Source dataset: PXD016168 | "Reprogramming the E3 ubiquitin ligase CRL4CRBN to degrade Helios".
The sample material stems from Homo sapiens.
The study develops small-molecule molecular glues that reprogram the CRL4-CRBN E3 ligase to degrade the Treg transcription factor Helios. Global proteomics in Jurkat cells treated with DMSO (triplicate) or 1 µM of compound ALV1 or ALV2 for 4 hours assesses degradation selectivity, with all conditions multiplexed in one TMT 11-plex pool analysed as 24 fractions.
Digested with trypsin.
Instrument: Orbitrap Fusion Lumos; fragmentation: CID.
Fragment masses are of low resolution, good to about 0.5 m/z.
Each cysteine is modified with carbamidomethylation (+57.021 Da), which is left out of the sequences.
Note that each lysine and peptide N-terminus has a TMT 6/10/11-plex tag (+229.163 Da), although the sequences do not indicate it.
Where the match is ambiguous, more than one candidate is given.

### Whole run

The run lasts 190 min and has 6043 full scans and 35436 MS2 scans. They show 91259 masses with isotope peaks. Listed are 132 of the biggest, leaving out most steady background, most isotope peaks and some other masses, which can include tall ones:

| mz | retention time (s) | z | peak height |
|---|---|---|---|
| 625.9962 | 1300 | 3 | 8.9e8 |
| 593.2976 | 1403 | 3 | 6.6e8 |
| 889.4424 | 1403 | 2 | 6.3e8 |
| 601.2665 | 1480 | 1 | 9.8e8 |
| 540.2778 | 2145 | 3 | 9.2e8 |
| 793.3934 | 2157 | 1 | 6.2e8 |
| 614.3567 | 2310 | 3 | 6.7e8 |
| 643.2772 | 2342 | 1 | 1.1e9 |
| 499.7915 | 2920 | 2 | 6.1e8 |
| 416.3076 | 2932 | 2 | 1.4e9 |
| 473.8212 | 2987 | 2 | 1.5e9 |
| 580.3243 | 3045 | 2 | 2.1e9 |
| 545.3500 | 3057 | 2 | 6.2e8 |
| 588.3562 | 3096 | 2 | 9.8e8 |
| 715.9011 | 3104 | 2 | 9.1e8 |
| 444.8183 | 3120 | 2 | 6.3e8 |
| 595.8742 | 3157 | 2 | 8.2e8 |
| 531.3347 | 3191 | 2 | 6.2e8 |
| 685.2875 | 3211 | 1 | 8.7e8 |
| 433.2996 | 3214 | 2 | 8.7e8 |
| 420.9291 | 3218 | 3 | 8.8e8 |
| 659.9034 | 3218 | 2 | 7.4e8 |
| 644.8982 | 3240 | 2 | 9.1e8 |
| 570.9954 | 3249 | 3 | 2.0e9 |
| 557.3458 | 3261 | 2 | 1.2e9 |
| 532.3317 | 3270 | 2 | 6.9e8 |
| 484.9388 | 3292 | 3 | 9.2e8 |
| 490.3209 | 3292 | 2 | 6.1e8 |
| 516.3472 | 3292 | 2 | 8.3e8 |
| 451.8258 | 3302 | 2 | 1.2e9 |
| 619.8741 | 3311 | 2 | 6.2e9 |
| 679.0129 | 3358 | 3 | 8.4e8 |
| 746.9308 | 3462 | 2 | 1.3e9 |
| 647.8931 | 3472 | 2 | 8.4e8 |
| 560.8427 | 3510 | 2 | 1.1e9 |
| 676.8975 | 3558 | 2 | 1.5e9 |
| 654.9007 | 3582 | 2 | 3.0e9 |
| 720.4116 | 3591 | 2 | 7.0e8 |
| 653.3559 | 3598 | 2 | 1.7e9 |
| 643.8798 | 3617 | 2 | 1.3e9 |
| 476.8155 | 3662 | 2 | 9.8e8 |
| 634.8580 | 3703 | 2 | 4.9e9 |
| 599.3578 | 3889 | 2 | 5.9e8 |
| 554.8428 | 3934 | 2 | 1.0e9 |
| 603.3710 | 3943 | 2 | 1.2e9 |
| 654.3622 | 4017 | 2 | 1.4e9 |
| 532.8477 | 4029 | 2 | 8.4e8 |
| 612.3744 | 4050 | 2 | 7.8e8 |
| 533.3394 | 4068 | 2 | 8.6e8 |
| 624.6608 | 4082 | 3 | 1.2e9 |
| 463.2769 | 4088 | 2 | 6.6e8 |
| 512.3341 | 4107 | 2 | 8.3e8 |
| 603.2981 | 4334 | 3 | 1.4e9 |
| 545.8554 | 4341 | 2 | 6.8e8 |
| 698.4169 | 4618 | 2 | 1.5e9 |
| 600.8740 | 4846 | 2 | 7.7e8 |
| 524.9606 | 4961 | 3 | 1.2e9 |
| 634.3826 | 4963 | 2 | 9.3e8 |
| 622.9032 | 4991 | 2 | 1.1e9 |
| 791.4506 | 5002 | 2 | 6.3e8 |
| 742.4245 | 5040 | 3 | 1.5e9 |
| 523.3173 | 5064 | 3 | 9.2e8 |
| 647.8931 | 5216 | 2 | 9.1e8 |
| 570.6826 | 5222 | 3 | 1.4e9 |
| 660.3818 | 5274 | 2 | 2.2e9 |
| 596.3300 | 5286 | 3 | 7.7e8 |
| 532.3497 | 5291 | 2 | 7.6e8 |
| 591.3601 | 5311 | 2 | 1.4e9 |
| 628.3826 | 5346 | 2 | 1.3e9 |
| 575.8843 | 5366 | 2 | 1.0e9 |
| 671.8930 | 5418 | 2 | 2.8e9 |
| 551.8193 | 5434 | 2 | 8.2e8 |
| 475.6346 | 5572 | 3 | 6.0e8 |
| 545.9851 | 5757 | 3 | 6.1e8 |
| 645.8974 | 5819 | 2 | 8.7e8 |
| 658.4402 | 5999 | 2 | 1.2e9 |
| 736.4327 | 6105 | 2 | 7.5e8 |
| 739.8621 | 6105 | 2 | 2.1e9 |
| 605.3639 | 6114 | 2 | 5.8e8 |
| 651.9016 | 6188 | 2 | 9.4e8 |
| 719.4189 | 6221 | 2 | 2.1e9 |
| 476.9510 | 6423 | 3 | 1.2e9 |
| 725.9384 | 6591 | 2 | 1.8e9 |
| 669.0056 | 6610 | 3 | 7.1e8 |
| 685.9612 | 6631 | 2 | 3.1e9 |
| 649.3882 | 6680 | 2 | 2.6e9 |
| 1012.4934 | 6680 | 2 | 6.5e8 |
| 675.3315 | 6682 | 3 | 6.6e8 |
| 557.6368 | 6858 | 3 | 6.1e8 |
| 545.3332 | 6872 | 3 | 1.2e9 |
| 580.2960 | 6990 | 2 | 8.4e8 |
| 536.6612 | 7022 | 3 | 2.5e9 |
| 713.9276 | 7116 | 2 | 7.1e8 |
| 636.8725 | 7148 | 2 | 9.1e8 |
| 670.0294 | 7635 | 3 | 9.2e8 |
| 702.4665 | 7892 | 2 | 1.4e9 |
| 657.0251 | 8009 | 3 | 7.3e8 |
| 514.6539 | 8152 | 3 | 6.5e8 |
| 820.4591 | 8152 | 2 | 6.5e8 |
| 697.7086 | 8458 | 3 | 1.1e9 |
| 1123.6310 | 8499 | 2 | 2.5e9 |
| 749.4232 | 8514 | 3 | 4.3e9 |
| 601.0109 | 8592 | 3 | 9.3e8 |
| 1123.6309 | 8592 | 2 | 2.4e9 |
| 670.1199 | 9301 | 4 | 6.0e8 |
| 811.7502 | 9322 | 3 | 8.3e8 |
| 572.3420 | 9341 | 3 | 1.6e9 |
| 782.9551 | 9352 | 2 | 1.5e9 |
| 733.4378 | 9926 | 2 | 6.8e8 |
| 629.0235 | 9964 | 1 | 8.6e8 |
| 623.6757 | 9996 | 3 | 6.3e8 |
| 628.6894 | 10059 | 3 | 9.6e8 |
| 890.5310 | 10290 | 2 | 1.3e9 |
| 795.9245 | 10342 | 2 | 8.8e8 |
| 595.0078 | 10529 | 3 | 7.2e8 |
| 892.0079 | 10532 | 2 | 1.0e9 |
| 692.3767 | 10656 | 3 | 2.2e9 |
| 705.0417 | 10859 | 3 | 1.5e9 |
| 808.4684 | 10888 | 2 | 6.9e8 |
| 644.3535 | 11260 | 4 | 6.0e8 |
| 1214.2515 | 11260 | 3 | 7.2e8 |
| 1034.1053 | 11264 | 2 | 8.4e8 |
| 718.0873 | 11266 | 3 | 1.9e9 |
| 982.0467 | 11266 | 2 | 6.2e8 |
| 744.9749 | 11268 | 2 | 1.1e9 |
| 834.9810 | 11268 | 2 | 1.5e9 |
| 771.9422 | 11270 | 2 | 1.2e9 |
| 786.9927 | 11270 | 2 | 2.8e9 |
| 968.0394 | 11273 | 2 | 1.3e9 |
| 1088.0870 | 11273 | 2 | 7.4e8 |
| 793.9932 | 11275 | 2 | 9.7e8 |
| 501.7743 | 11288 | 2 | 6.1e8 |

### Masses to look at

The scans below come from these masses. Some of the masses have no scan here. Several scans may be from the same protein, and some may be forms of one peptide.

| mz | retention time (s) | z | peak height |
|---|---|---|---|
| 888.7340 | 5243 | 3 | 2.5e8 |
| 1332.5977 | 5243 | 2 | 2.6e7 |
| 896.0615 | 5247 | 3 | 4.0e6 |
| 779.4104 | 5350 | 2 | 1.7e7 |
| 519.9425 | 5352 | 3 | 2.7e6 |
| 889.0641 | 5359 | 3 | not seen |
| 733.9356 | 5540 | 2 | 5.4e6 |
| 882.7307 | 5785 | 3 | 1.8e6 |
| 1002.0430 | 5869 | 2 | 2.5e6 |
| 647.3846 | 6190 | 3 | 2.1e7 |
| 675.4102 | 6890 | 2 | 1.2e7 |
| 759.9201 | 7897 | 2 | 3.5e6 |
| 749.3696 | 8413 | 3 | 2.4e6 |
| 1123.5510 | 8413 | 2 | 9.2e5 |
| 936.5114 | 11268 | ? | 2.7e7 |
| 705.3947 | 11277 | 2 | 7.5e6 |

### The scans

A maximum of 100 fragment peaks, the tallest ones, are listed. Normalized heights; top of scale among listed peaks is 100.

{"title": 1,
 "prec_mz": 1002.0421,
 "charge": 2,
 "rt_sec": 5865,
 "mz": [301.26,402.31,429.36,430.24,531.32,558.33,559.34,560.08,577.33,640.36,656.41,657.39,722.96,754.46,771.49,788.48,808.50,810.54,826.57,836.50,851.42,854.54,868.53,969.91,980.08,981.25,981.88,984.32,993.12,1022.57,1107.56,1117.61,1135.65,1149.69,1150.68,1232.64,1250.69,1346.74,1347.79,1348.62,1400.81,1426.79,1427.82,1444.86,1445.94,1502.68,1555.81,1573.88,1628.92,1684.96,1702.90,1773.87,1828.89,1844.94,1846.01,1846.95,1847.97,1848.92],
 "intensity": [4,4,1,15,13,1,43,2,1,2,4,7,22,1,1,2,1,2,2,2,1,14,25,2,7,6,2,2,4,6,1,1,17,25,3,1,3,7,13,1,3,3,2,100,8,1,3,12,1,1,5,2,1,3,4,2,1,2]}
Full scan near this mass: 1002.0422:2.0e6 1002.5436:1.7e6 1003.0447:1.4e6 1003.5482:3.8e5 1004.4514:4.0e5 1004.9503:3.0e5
Best match: AEEPPTPALPNPGQLSR - near certain, 99%
Peak labels: y14 (1444.86), b3 (559.34), y8 (868.53), y11 (1149.69), y14(2+) (722.96), b9 (1135.65), b2 (430.24), b6 (854.54), y13 (1347.79), a3 (531.32), y15 (1573.88), y14+i (1445.94), b11 (1346.74), y6 (657.39), b8 (1022.57), y16 (1702.90), p-H2O(2+) (993.12), b4 (656.41), a2 (402.31), b1 (301.26), y12 (1250.69), y15-H2O (1555.81), y11+i (1150.68), b6-H2O (836.50), a6 (826.57), y7 (771.49), y13+i (1348.62), b14 (1628.92), y16-H2O (1684.96), b9-H2O (1117.61)

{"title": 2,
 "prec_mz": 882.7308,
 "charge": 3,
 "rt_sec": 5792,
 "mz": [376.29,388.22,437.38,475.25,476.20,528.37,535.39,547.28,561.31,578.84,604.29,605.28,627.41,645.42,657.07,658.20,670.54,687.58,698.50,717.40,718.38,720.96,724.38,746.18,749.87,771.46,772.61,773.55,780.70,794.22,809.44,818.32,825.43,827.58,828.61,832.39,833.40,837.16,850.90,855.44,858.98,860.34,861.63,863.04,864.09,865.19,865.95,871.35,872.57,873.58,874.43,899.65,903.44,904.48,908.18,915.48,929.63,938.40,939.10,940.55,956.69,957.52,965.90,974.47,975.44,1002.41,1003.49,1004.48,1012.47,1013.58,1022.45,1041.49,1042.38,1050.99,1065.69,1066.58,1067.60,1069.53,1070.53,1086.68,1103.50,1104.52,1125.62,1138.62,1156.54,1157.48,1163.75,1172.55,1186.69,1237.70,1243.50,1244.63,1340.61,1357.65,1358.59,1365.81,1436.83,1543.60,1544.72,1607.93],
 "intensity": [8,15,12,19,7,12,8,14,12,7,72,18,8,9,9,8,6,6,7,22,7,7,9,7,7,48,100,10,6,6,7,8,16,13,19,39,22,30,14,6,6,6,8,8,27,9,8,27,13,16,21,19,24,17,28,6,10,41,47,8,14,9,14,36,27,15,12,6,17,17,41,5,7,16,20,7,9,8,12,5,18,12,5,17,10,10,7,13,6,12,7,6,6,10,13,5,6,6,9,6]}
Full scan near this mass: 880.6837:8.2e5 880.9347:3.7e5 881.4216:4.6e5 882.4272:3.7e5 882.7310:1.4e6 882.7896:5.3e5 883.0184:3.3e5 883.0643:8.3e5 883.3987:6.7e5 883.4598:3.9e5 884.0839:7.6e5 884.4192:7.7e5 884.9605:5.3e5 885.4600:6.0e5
Best match: SASPDD(-h2o)DLGSSNWEAADLGNEER - long shot, 35%; else SASPDDD(-h2o)LGSSNWEAADLGNEER - long shot, 35%; else SASPD(-h2o)DDLGSSNWEAADLGNEER - long shot, 15%
Peak labels, assuming the first: b13(2+) (772.61), y5 (604.29), b18(2+) (1022.45), y7 (832.39), y9 (974.47), b14(2+) (837.16), b16(2+) (908.18), y9+i (975.44), y8 (903.44), y7+i (833.40), y6 (717.40), y16(2+) (874.43), b3 (475.25), y5+i (605.28), y10 (1103.50), b10-H2O (1138.62), y8+i (904.48), b8 (1012.47), b2 (388.22), y4 (547.28), b17(2+) (965.90), y10+i (1104.52), b12 (1357.65), b10 (1156.54), y11(2+) (645.42), b9 (1069.53), y6+i (718.38), b11 (1243.50), b3+i (476.20), b11+i (1244.63), b12-NH3 (1340.61), b13 (1543.60), y20(2+) (1086.68)

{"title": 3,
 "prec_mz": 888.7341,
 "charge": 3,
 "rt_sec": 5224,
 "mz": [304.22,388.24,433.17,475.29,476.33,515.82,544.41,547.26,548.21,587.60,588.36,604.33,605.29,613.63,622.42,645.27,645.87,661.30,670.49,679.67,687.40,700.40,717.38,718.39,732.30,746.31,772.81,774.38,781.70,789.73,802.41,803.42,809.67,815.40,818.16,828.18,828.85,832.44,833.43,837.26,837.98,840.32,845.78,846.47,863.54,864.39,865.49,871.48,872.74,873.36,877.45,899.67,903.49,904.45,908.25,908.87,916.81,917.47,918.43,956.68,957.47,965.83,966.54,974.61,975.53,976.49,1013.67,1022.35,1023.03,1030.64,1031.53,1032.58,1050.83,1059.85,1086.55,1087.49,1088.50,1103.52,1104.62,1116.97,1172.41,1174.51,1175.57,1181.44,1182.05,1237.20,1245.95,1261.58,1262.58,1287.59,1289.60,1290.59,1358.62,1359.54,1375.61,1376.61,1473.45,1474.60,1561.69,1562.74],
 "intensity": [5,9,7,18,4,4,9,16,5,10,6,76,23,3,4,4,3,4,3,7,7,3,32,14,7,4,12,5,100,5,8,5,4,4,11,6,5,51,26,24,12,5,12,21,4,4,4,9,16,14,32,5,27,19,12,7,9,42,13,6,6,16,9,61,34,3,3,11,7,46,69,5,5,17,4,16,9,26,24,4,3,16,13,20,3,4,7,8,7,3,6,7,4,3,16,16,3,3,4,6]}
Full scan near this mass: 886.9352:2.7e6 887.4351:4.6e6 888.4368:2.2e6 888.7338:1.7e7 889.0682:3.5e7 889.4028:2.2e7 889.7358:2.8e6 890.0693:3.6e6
Best match: SASPDDDLGSSNWEAADLGNEER - near certain, 99%
Peak labels: b13(2+) (781.70), y5 (604.33), b17(2+) or y9 (974.61), y7 (832.44), b8 (1030.64), b7 (917.47), y6 (717.38), y8 (903.49), y7+i (833.43), y10 (1103.52), y5+i (605.29), b21(2+) (1181.44), y8+i (904.45), b3 (475.29), b19(2+) (1059.85), y4 (547.26), b9 (1087.49), b10 or y22(2+) (1174.51), b12 (1375.61), b12+i (1376.61), y6+i (718.39), b7+i (918.43), b14(2+) (845.78), y15(2+) (818.16), b16(2+) (916.81), b2 (388.24), b9(2+) or a4 (544.41), b9+i (1088.50), b11 (1261.58), b6 (802.41), b5 (687.40), y3 (433.17), b11+i (1262.58), y11 (1289.60), y4+i (548.21), a6 (774.38), y2 (304.22), y11(2+) (645.27), b12-NH3 (1358.62), b3+i (476.33), b13 (1561.69), y7-NH3 (815.40), y6-NH3 (700.40), b12-NH3+i (1359.54)

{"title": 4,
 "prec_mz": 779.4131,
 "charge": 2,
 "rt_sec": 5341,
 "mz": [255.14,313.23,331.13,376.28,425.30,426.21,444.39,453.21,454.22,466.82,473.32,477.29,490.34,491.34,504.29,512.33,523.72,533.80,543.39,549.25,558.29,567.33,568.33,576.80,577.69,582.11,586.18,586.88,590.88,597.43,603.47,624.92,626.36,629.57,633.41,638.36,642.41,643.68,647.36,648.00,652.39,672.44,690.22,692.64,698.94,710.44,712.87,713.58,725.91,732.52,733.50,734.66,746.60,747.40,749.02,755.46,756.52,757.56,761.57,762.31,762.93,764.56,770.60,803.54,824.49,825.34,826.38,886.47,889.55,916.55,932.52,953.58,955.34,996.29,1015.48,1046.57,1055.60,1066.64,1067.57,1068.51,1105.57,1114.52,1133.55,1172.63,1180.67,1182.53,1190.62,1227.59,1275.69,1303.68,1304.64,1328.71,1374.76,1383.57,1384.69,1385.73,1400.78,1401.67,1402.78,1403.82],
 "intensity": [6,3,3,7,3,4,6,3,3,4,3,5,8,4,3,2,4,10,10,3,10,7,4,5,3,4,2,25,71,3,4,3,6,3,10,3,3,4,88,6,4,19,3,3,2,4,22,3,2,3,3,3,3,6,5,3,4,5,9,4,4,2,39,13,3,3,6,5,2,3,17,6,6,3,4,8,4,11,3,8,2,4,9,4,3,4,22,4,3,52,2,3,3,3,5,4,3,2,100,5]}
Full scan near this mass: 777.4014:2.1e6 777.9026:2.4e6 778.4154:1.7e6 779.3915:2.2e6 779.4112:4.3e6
Best match: TIVEMENSGLVH - near certain, 99%
Peak labels: b11 (1402.78), b10 (1303.68), p-H2O(2+) (770.60), b9 (1190.62), b4 (672.44), b6 (932.52), b5 (803.54), b3 (543.39), b8 (1133.55), b7 (1046.57), y2 (255.14), b2 (444.39), y6 (626.36), y8 (886.47), b11+i (1403.82), b11-H2O (1384.69), y9 (1015.48), y11 (1227.59), b9-H2O (1172.63), y10 (1114.52), a10 (1275.69), y7 (755.46), y4 (425.30), a11 (1374.76), a8 (1105.57), y5 (512.33), b10+i (1304.64)

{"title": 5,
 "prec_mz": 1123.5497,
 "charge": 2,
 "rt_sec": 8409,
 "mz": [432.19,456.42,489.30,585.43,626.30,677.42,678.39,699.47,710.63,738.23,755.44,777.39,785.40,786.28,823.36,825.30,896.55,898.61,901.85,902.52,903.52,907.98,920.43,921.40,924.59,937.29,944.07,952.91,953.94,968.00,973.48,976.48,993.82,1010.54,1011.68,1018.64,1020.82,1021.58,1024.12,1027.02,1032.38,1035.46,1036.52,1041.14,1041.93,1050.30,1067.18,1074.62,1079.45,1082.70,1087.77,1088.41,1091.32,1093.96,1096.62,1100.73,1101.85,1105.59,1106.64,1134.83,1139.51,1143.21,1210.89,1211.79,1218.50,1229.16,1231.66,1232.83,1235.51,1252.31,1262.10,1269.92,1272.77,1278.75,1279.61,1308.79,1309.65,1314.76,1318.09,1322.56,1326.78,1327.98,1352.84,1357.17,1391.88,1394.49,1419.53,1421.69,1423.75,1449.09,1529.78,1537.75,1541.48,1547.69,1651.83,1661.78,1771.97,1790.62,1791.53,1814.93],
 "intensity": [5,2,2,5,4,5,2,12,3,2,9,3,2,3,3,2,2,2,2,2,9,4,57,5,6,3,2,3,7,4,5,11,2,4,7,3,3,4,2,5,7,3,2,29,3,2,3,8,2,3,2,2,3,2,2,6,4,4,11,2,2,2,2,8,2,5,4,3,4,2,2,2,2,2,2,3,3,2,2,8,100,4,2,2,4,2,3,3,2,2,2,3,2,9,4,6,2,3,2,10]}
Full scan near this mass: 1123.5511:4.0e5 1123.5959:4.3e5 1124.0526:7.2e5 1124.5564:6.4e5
Best match: ILENPQSLSDPNNYHEF - near certain, 99%
Peak labels: b10 (1326.78), y7 (920.43), b16(2+) (1041.14), b4 (699.47), b15(2+) (976.48), b8-H2O (1106.64), b14 (1814.93), y7-NH3 (903.52), y13 (1547.69), y11 (1322.56), b9 (1211.79), b7 (1011.68), y14 (1661.78), b6 (924.59), b3 (585.43), y3 (432.19), y7+i (921.40), b13 (1651.83), y10 (1235.51), y6 (823.36), b10-H2O (1308.79), y8 (1035.46), b12 (1537.75), y7-H2O (902.52), y8+i (1036.52), b11 (1423.75), b2 (456.42), a6 (896.55), y13-H2O (1529.78)

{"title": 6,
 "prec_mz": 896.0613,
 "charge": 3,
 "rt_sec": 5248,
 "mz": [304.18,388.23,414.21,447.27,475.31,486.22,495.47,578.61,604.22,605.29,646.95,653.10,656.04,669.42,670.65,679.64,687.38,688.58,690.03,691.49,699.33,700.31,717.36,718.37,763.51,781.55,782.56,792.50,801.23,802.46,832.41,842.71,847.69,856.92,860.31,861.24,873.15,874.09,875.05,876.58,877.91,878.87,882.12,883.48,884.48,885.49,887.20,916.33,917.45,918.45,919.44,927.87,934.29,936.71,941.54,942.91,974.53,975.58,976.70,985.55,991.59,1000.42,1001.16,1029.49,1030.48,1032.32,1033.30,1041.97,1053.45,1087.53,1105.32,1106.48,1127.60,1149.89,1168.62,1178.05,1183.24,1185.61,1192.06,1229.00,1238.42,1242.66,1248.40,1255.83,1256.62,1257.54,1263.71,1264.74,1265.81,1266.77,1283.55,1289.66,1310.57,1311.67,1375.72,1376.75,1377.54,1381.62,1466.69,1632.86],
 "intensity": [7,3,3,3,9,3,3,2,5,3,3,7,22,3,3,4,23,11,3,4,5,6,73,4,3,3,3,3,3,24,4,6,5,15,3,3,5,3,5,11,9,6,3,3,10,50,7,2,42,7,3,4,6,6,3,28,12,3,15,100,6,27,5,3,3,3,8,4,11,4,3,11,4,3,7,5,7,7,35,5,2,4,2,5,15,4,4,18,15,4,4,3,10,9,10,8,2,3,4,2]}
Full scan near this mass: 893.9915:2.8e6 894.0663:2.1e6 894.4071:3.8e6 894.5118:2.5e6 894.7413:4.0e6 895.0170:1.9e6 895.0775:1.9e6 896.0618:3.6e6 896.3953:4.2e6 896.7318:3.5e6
Against scan 3, the neutral mass is about 21.98 Da heavier. The peaks in common include that scan's b7, b8, b9, b12, y2, y5, y6 and y7. Moved by the same mass, divided by the ion's charge: that scan's b14(2+) to 856.92, b21(2+) to 1192.06.
Best match: SASPDDDLGSSNWEAADLGNEER + a sodium ion in place of a proton (+21.982 Da) (site open) - very likely, 90%
Peak labels: b17(2+) (985.55), y6 (717.36), y16(2+) (885.49), b7 (917.45), b21(2+) (1192.06), y17(2+) (942.91), y18(2+) (1000.42), b6 (802.46), b5 (687.38), b14(2+) (856.92), b17-H2O(2+) (976.70), b22(2+) (1256.62), y9 (974.53), y16-H2O(2+) (876.58), y20(2+) (1106.48), b12 (1375.72), b3 (475.31), b12+i (1376.75), y2 (304.18), y22(2+) (1185.61), b7+i (918.45), y5 (604.22), y7 (832.41), b20(2+) (1127.60), b18(2+) (1041.97), y6+i (718.37), b9 (1087.53), b8 (1030.48), y9+i (975.58), b2 (388.23), y5+i (605.29), a3 (447.27), b5-H2O (669.42)

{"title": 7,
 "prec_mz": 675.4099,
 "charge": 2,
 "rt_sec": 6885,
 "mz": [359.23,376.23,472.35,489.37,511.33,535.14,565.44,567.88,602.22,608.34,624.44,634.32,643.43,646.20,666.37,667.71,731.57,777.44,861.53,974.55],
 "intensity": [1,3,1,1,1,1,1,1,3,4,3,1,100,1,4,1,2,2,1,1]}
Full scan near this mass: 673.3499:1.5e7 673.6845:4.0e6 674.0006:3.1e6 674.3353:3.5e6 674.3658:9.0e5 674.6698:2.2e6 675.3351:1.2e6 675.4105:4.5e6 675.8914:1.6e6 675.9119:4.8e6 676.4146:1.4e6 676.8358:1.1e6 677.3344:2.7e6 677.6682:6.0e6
Best match: ELM(ox)ELLK - very likely, 90%
Peak labels: p-H2O(2+) (666.37), y1 (376.23), b3-NH3 (602.22), y2 (489.37)

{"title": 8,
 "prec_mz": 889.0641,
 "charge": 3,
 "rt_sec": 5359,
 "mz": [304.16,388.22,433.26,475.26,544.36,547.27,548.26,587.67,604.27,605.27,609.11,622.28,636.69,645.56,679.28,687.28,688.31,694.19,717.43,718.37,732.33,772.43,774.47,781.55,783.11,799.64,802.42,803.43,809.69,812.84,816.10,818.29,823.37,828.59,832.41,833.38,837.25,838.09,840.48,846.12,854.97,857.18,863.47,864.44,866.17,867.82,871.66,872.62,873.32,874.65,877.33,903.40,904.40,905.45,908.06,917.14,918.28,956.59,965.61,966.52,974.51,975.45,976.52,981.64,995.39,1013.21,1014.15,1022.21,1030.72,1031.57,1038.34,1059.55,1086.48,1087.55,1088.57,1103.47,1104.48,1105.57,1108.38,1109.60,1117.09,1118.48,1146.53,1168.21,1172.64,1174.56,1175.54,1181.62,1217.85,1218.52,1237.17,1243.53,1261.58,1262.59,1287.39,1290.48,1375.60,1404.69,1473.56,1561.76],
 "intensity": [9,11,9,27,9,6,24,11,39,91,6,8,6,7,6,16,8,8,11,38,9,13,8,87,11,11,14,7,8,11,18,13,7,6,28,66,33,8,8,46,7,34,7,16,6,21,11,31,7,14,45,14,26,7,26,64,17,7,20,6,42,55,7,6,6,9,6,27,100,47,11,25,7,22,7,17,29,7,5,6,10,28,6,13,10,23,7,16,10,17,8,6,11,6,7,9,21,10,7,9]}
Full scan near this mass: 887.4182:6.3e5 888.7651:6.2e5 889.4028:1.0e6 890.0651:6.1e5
Relative to scan 3, this peptide measures about 0.99 Da heavier. The peaks in common include that scan's b13, b13(2+), b14(2+), b16(2+), b21(2+), y2, y3 and y15(2+).
Best match: SASPDDDLGSSNWEAADLGN(deam)EER - very likely, 90%
Peak labels: y5 (605.27), b13(2+) (781.55), y7 (833.38), b16(2+) (917.14), y9 (975.45), b14(2+) (846.12), b17(2+) (974.51), y6 (718.37), b15-H2O(2+) (872.62), y10 (1104.48), b18-H2O(2+) (1022.21), b3 (475.26), y8 (904.40), b16-H2O(2+) (908.06), b19(2+) or a9 (1059.55), y4 (548.26), b10 (1174.56), b9 (1087.55), b12 (1375.60), b17-H2O(2+) (965.61), b5 (687.28), b21(2+) (1181.62), b6 (802.42), b13-H2O(2+) (772.43), y15(2+) (818.29), b11 (1261.58), b2 (388.22), b20(2+) (1117.09), y12 (1404.69), b21-H2O(2+) (1172.64), b13 (1561.76), y11 (1290.48), a4 or b9(2+) (544.36), y3 (433.26), y2 (304.16), b11-H2O(2+) (622.28), b22-H2O(2+) (1237.17), y9+i (976.52), b10+i (1175.54), y8+i (905.45), y10+i (1105.57), b9+i (1088.57), b6+i (803.43), y10-H2O (1086.48), b11-H2O (1243.53), b12-H2O(2+) (679.28), b11+i (1262.59), a10 (1146.53)

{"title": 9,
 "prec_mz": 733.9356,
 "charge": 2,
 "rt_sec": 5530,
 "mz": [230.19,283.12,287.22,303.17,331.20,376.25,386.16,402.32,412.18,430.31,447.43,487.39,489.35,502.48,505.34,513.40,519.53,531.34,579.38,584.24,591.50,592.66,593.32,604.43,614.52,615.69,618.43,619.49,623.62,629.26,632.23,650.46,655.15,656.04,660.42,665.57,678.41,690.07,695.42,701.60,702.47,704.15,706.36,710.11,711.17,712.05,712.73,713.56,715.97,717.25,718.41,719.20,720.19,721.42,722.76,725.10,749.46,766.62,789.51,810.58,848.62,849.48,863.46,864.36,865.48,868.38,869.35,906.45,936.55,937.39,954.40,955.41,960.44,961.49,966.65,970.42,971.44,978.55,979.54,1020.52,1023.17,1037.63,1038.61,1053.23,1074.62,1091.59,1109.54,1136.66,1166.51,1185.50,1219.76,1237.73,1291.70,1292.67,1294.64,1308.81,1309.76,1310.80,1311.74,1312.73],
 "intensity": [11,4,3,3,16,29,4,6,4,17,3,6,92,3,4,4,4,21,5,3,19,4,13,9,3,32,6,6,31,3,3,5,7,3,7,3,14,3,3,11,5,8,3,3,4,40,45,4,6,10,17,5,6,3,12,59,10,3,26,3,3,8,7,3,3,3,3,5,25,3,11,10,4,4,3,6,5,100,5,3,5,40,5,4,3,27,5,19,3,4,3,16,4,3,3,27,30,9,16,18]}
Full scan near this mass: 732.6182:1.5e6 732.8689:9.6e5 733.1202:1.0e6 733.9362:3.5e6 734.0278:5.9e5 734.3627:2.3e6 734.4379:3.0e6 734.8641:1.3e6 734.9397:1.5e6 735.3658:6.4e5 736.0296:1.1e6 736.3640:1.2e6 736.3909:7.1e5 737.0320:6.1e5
Best match: TVTFANDLK - near certain, 99%
Peak labels: b7 (978.55), y2 (489.35), p-H2O(2+) (725.10), y7 (1037.63), y1 (376.25), b8 (1091.59), y5 (789.51), y6 (936.55), b3 (531.34), y8 (1136.66), b2 (430.31), y4 (718.41), b1 (331.20), b4 (678.41), b5 (749.46), y3 (604.43), b6 (863.46), b4-H2O (660.42), a2 (402.32), b7+i (979.54), y7+i (1038.61), a4 (650.46), b7-H2O (960.44), b3-H2O (513.40), y7-NH3 (1020.52), b6+i (864.36), y6+i (937.39), a1 (303.17), b8-NH3 (1074.62)

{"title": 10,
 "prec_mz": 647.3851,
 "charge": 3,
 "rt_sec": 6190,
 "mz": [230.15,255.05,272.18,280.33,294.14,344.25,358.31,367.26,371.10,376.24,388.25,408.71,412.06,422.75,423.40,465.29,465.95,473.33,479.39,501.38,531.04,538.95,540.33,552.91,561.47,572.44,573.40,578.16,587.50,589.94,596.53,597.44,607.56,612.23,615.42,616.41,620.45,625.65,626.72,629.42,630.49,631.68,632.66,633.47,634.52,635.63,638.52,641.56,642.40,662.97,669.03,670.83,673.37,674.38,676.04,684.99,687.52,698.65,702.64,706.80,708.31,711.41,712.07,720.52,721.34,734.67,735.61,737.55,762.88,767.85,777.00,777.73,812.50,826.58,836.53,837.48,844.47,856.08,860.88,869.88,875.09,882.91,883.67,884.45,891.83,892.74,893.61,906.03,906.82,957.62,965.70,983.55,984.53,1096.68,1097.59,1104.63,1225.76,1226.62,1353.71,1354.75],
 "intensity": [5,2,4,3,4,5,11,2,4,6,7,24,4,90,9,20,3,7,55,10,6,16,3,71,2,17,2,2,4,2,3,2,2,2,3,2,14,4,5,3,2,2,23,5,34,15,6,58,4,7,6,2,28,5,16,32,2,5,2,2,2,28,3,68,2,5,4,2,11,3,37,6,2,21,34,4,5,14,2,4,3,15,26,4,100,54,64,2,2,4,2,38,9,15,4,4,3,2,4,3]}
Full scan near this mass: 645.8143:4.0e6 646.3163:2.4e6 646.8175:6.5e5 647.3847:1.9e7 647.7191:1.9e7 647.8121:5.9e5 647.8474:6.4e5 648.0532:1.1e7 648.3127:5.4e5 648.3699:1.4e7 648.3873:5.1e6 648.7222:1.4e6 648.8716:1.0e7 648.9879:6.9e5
Best match: KQEIFYTAIVNR - near certain, 99%
Peak labels: b3(2+) (422.75), b5(2+) (552.91), b8(2+) (720.52), p-H2O(3+) (641.56), b4(2+) (479.39), y8 (983.55), b9(2+) (777.00), y7 (836.53), b6(2+) (634.52), b7(2+) (684.99), b8-H2O(2+) (711.41), y6 (673.37), b11(2+) (883.67), b10(2+) or b3-H2O (826.58), y5 (572.44), b7-H2O(2+) (676.04), y9 (1096.68), b2(2+) (358.31), y4 (501.38), y8+i (984.53), y3 (388.25), y6+i (674.38), y9+i (1097.59), y2-NH3 (272.18), b1 (587.50), y11 (1353.71), y7+i (837.48), b4 (957.62), y10 (1225.76), y11+i (1354.75), y10+i (1226.62), y5+i (573.40), a2 (687.52)

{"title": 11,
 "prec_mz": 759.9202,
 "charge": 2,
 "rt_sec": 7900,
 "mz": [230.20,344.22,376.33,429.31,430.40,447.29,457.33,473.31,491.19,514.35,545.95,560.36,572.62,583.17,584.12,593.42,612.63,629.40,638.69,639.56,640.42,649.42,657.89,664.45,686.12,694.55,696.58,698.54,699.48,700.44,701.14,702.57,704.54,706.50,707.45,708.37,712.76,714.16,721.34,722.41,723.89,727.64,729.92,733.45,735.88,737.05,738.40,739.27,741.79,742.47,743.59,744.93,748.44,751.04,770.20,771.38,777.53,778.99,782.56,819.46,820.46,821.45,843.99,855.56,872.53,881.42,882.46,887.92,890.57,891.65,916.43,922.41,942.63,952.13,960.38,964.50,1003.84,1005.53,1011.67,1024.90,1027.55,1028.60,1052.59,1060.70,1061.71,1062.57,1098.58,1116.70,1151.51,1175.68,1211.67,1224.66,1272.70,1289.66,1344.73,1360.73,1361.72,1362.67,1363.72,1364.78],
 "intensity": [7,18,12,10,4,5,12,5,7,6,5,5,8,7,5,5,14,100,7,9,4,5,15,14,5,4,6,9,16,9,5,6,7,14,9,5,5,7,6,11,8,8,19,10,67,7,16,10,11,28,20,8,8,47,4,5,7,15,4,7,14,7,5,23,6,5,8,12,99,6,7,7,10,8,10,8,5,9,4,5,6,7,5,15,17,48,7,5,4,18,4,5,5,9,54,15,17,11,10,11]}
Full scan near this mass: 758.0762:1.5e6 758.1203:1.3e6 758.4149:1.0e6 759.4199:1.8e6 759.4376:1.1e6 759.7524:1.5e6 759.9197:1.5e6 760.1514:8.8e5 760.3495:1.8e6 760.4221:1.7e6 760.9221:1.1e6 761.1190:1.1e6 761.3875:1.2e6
Best match: NIGDLLSSSIDR - near certain, 99%
Peak labels: b4 (629.40), y8 (890.57), b11 (1344.73), y10 (1062.57), p-H2O(2+) (751.04), b5 (742.47), b6 (855.56), y11 (1175.68), b1 (344.22), y6 (664.45), b2 (457.33), b7 (942.63), a2 (429.31), y9 (1005.53), y7 (777.53), b9-H2O (1098.58), y8+i (891.65), b3 (514.35), y8-H2O (872.53), b9 (1116.70), y5-NH3 (560.36), y4-NH3 (473.31), b10-H2O (1211.67), b8-H2O (1011.67)

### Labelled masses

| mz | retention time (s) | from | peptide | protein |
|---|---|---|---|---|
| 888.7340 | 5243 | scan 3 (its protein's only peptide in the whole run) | SASPDDDLGSSNWEAADLGNEER | SMAP (rests on one peptide) |
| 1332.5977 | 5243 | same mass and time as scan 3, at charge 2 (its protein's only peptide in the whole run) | SASPDDDLGSSNWEAADLGNEER | SMAP (rests on one peptide) |
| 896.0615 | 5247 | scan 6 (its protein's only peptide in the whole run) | SASPDDDLGSSNWEAADLGNEER and a sodium ion in place of a proton (+21.982 Da), position not fixed by the fragments | SMAP (rests on one peptide) |
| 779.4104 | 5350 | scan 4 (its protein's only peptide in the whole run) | TIVEMENSGLVH | CUL3 (rests on one peptide) |
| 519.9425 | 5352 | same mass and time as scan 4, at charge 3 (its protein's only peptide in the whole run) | TIVEMENSGLVH | CUL3 (rests on one peptide) |
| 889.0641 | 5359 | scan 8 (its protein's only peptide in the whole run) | SASPDDDLGSSNWEAADLGN(deam)EER | SMAP (rests on one peptide) |
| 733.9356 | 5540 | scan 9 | TVTFANDLK | IKBIP |
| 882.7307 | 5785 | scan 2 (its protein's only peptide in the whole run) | SASPDD(-h2o)DLGSSNWEAADLGNEER (site uncertain) | SMAP (rests on one peptide) |
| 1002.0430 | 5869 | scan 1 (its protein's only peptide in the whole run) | AEEPPTPALPNPGQLSR | PLEKHO1 (rests on one peptide) |
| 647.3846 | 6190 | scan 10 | KQEIFYTAIVNR | HELLS |
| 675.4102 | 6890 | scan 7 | ELM(ox)ELLK | HELLS |
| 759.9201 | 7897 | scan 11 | NIGDLLSSSIDR | IKBIP |
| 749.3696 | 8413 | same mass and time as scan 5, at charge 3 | ILENPQSLSDPNNYHEF | XPO7 |
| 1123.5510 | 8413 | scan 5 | ILENPQSLSDPNNYHEF | XPO7 |
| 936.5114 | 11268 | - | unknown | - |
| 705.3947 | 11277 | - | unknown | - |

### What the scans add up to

- Scans 7 and 10: 2 peptides of Lymphoid-specific helicase (HELLS, Q9NRZ9). These scans cover residues 475-486 and 770-776 of its 838 residues.
- Scans 9 and 11: 2 peptides of Inhibitor of nuclear factor kappa-B kinase-interacting protein (IKBIP, Q70UQ0). These scans cover residues 213-224 and 273-281 of its 350 residues.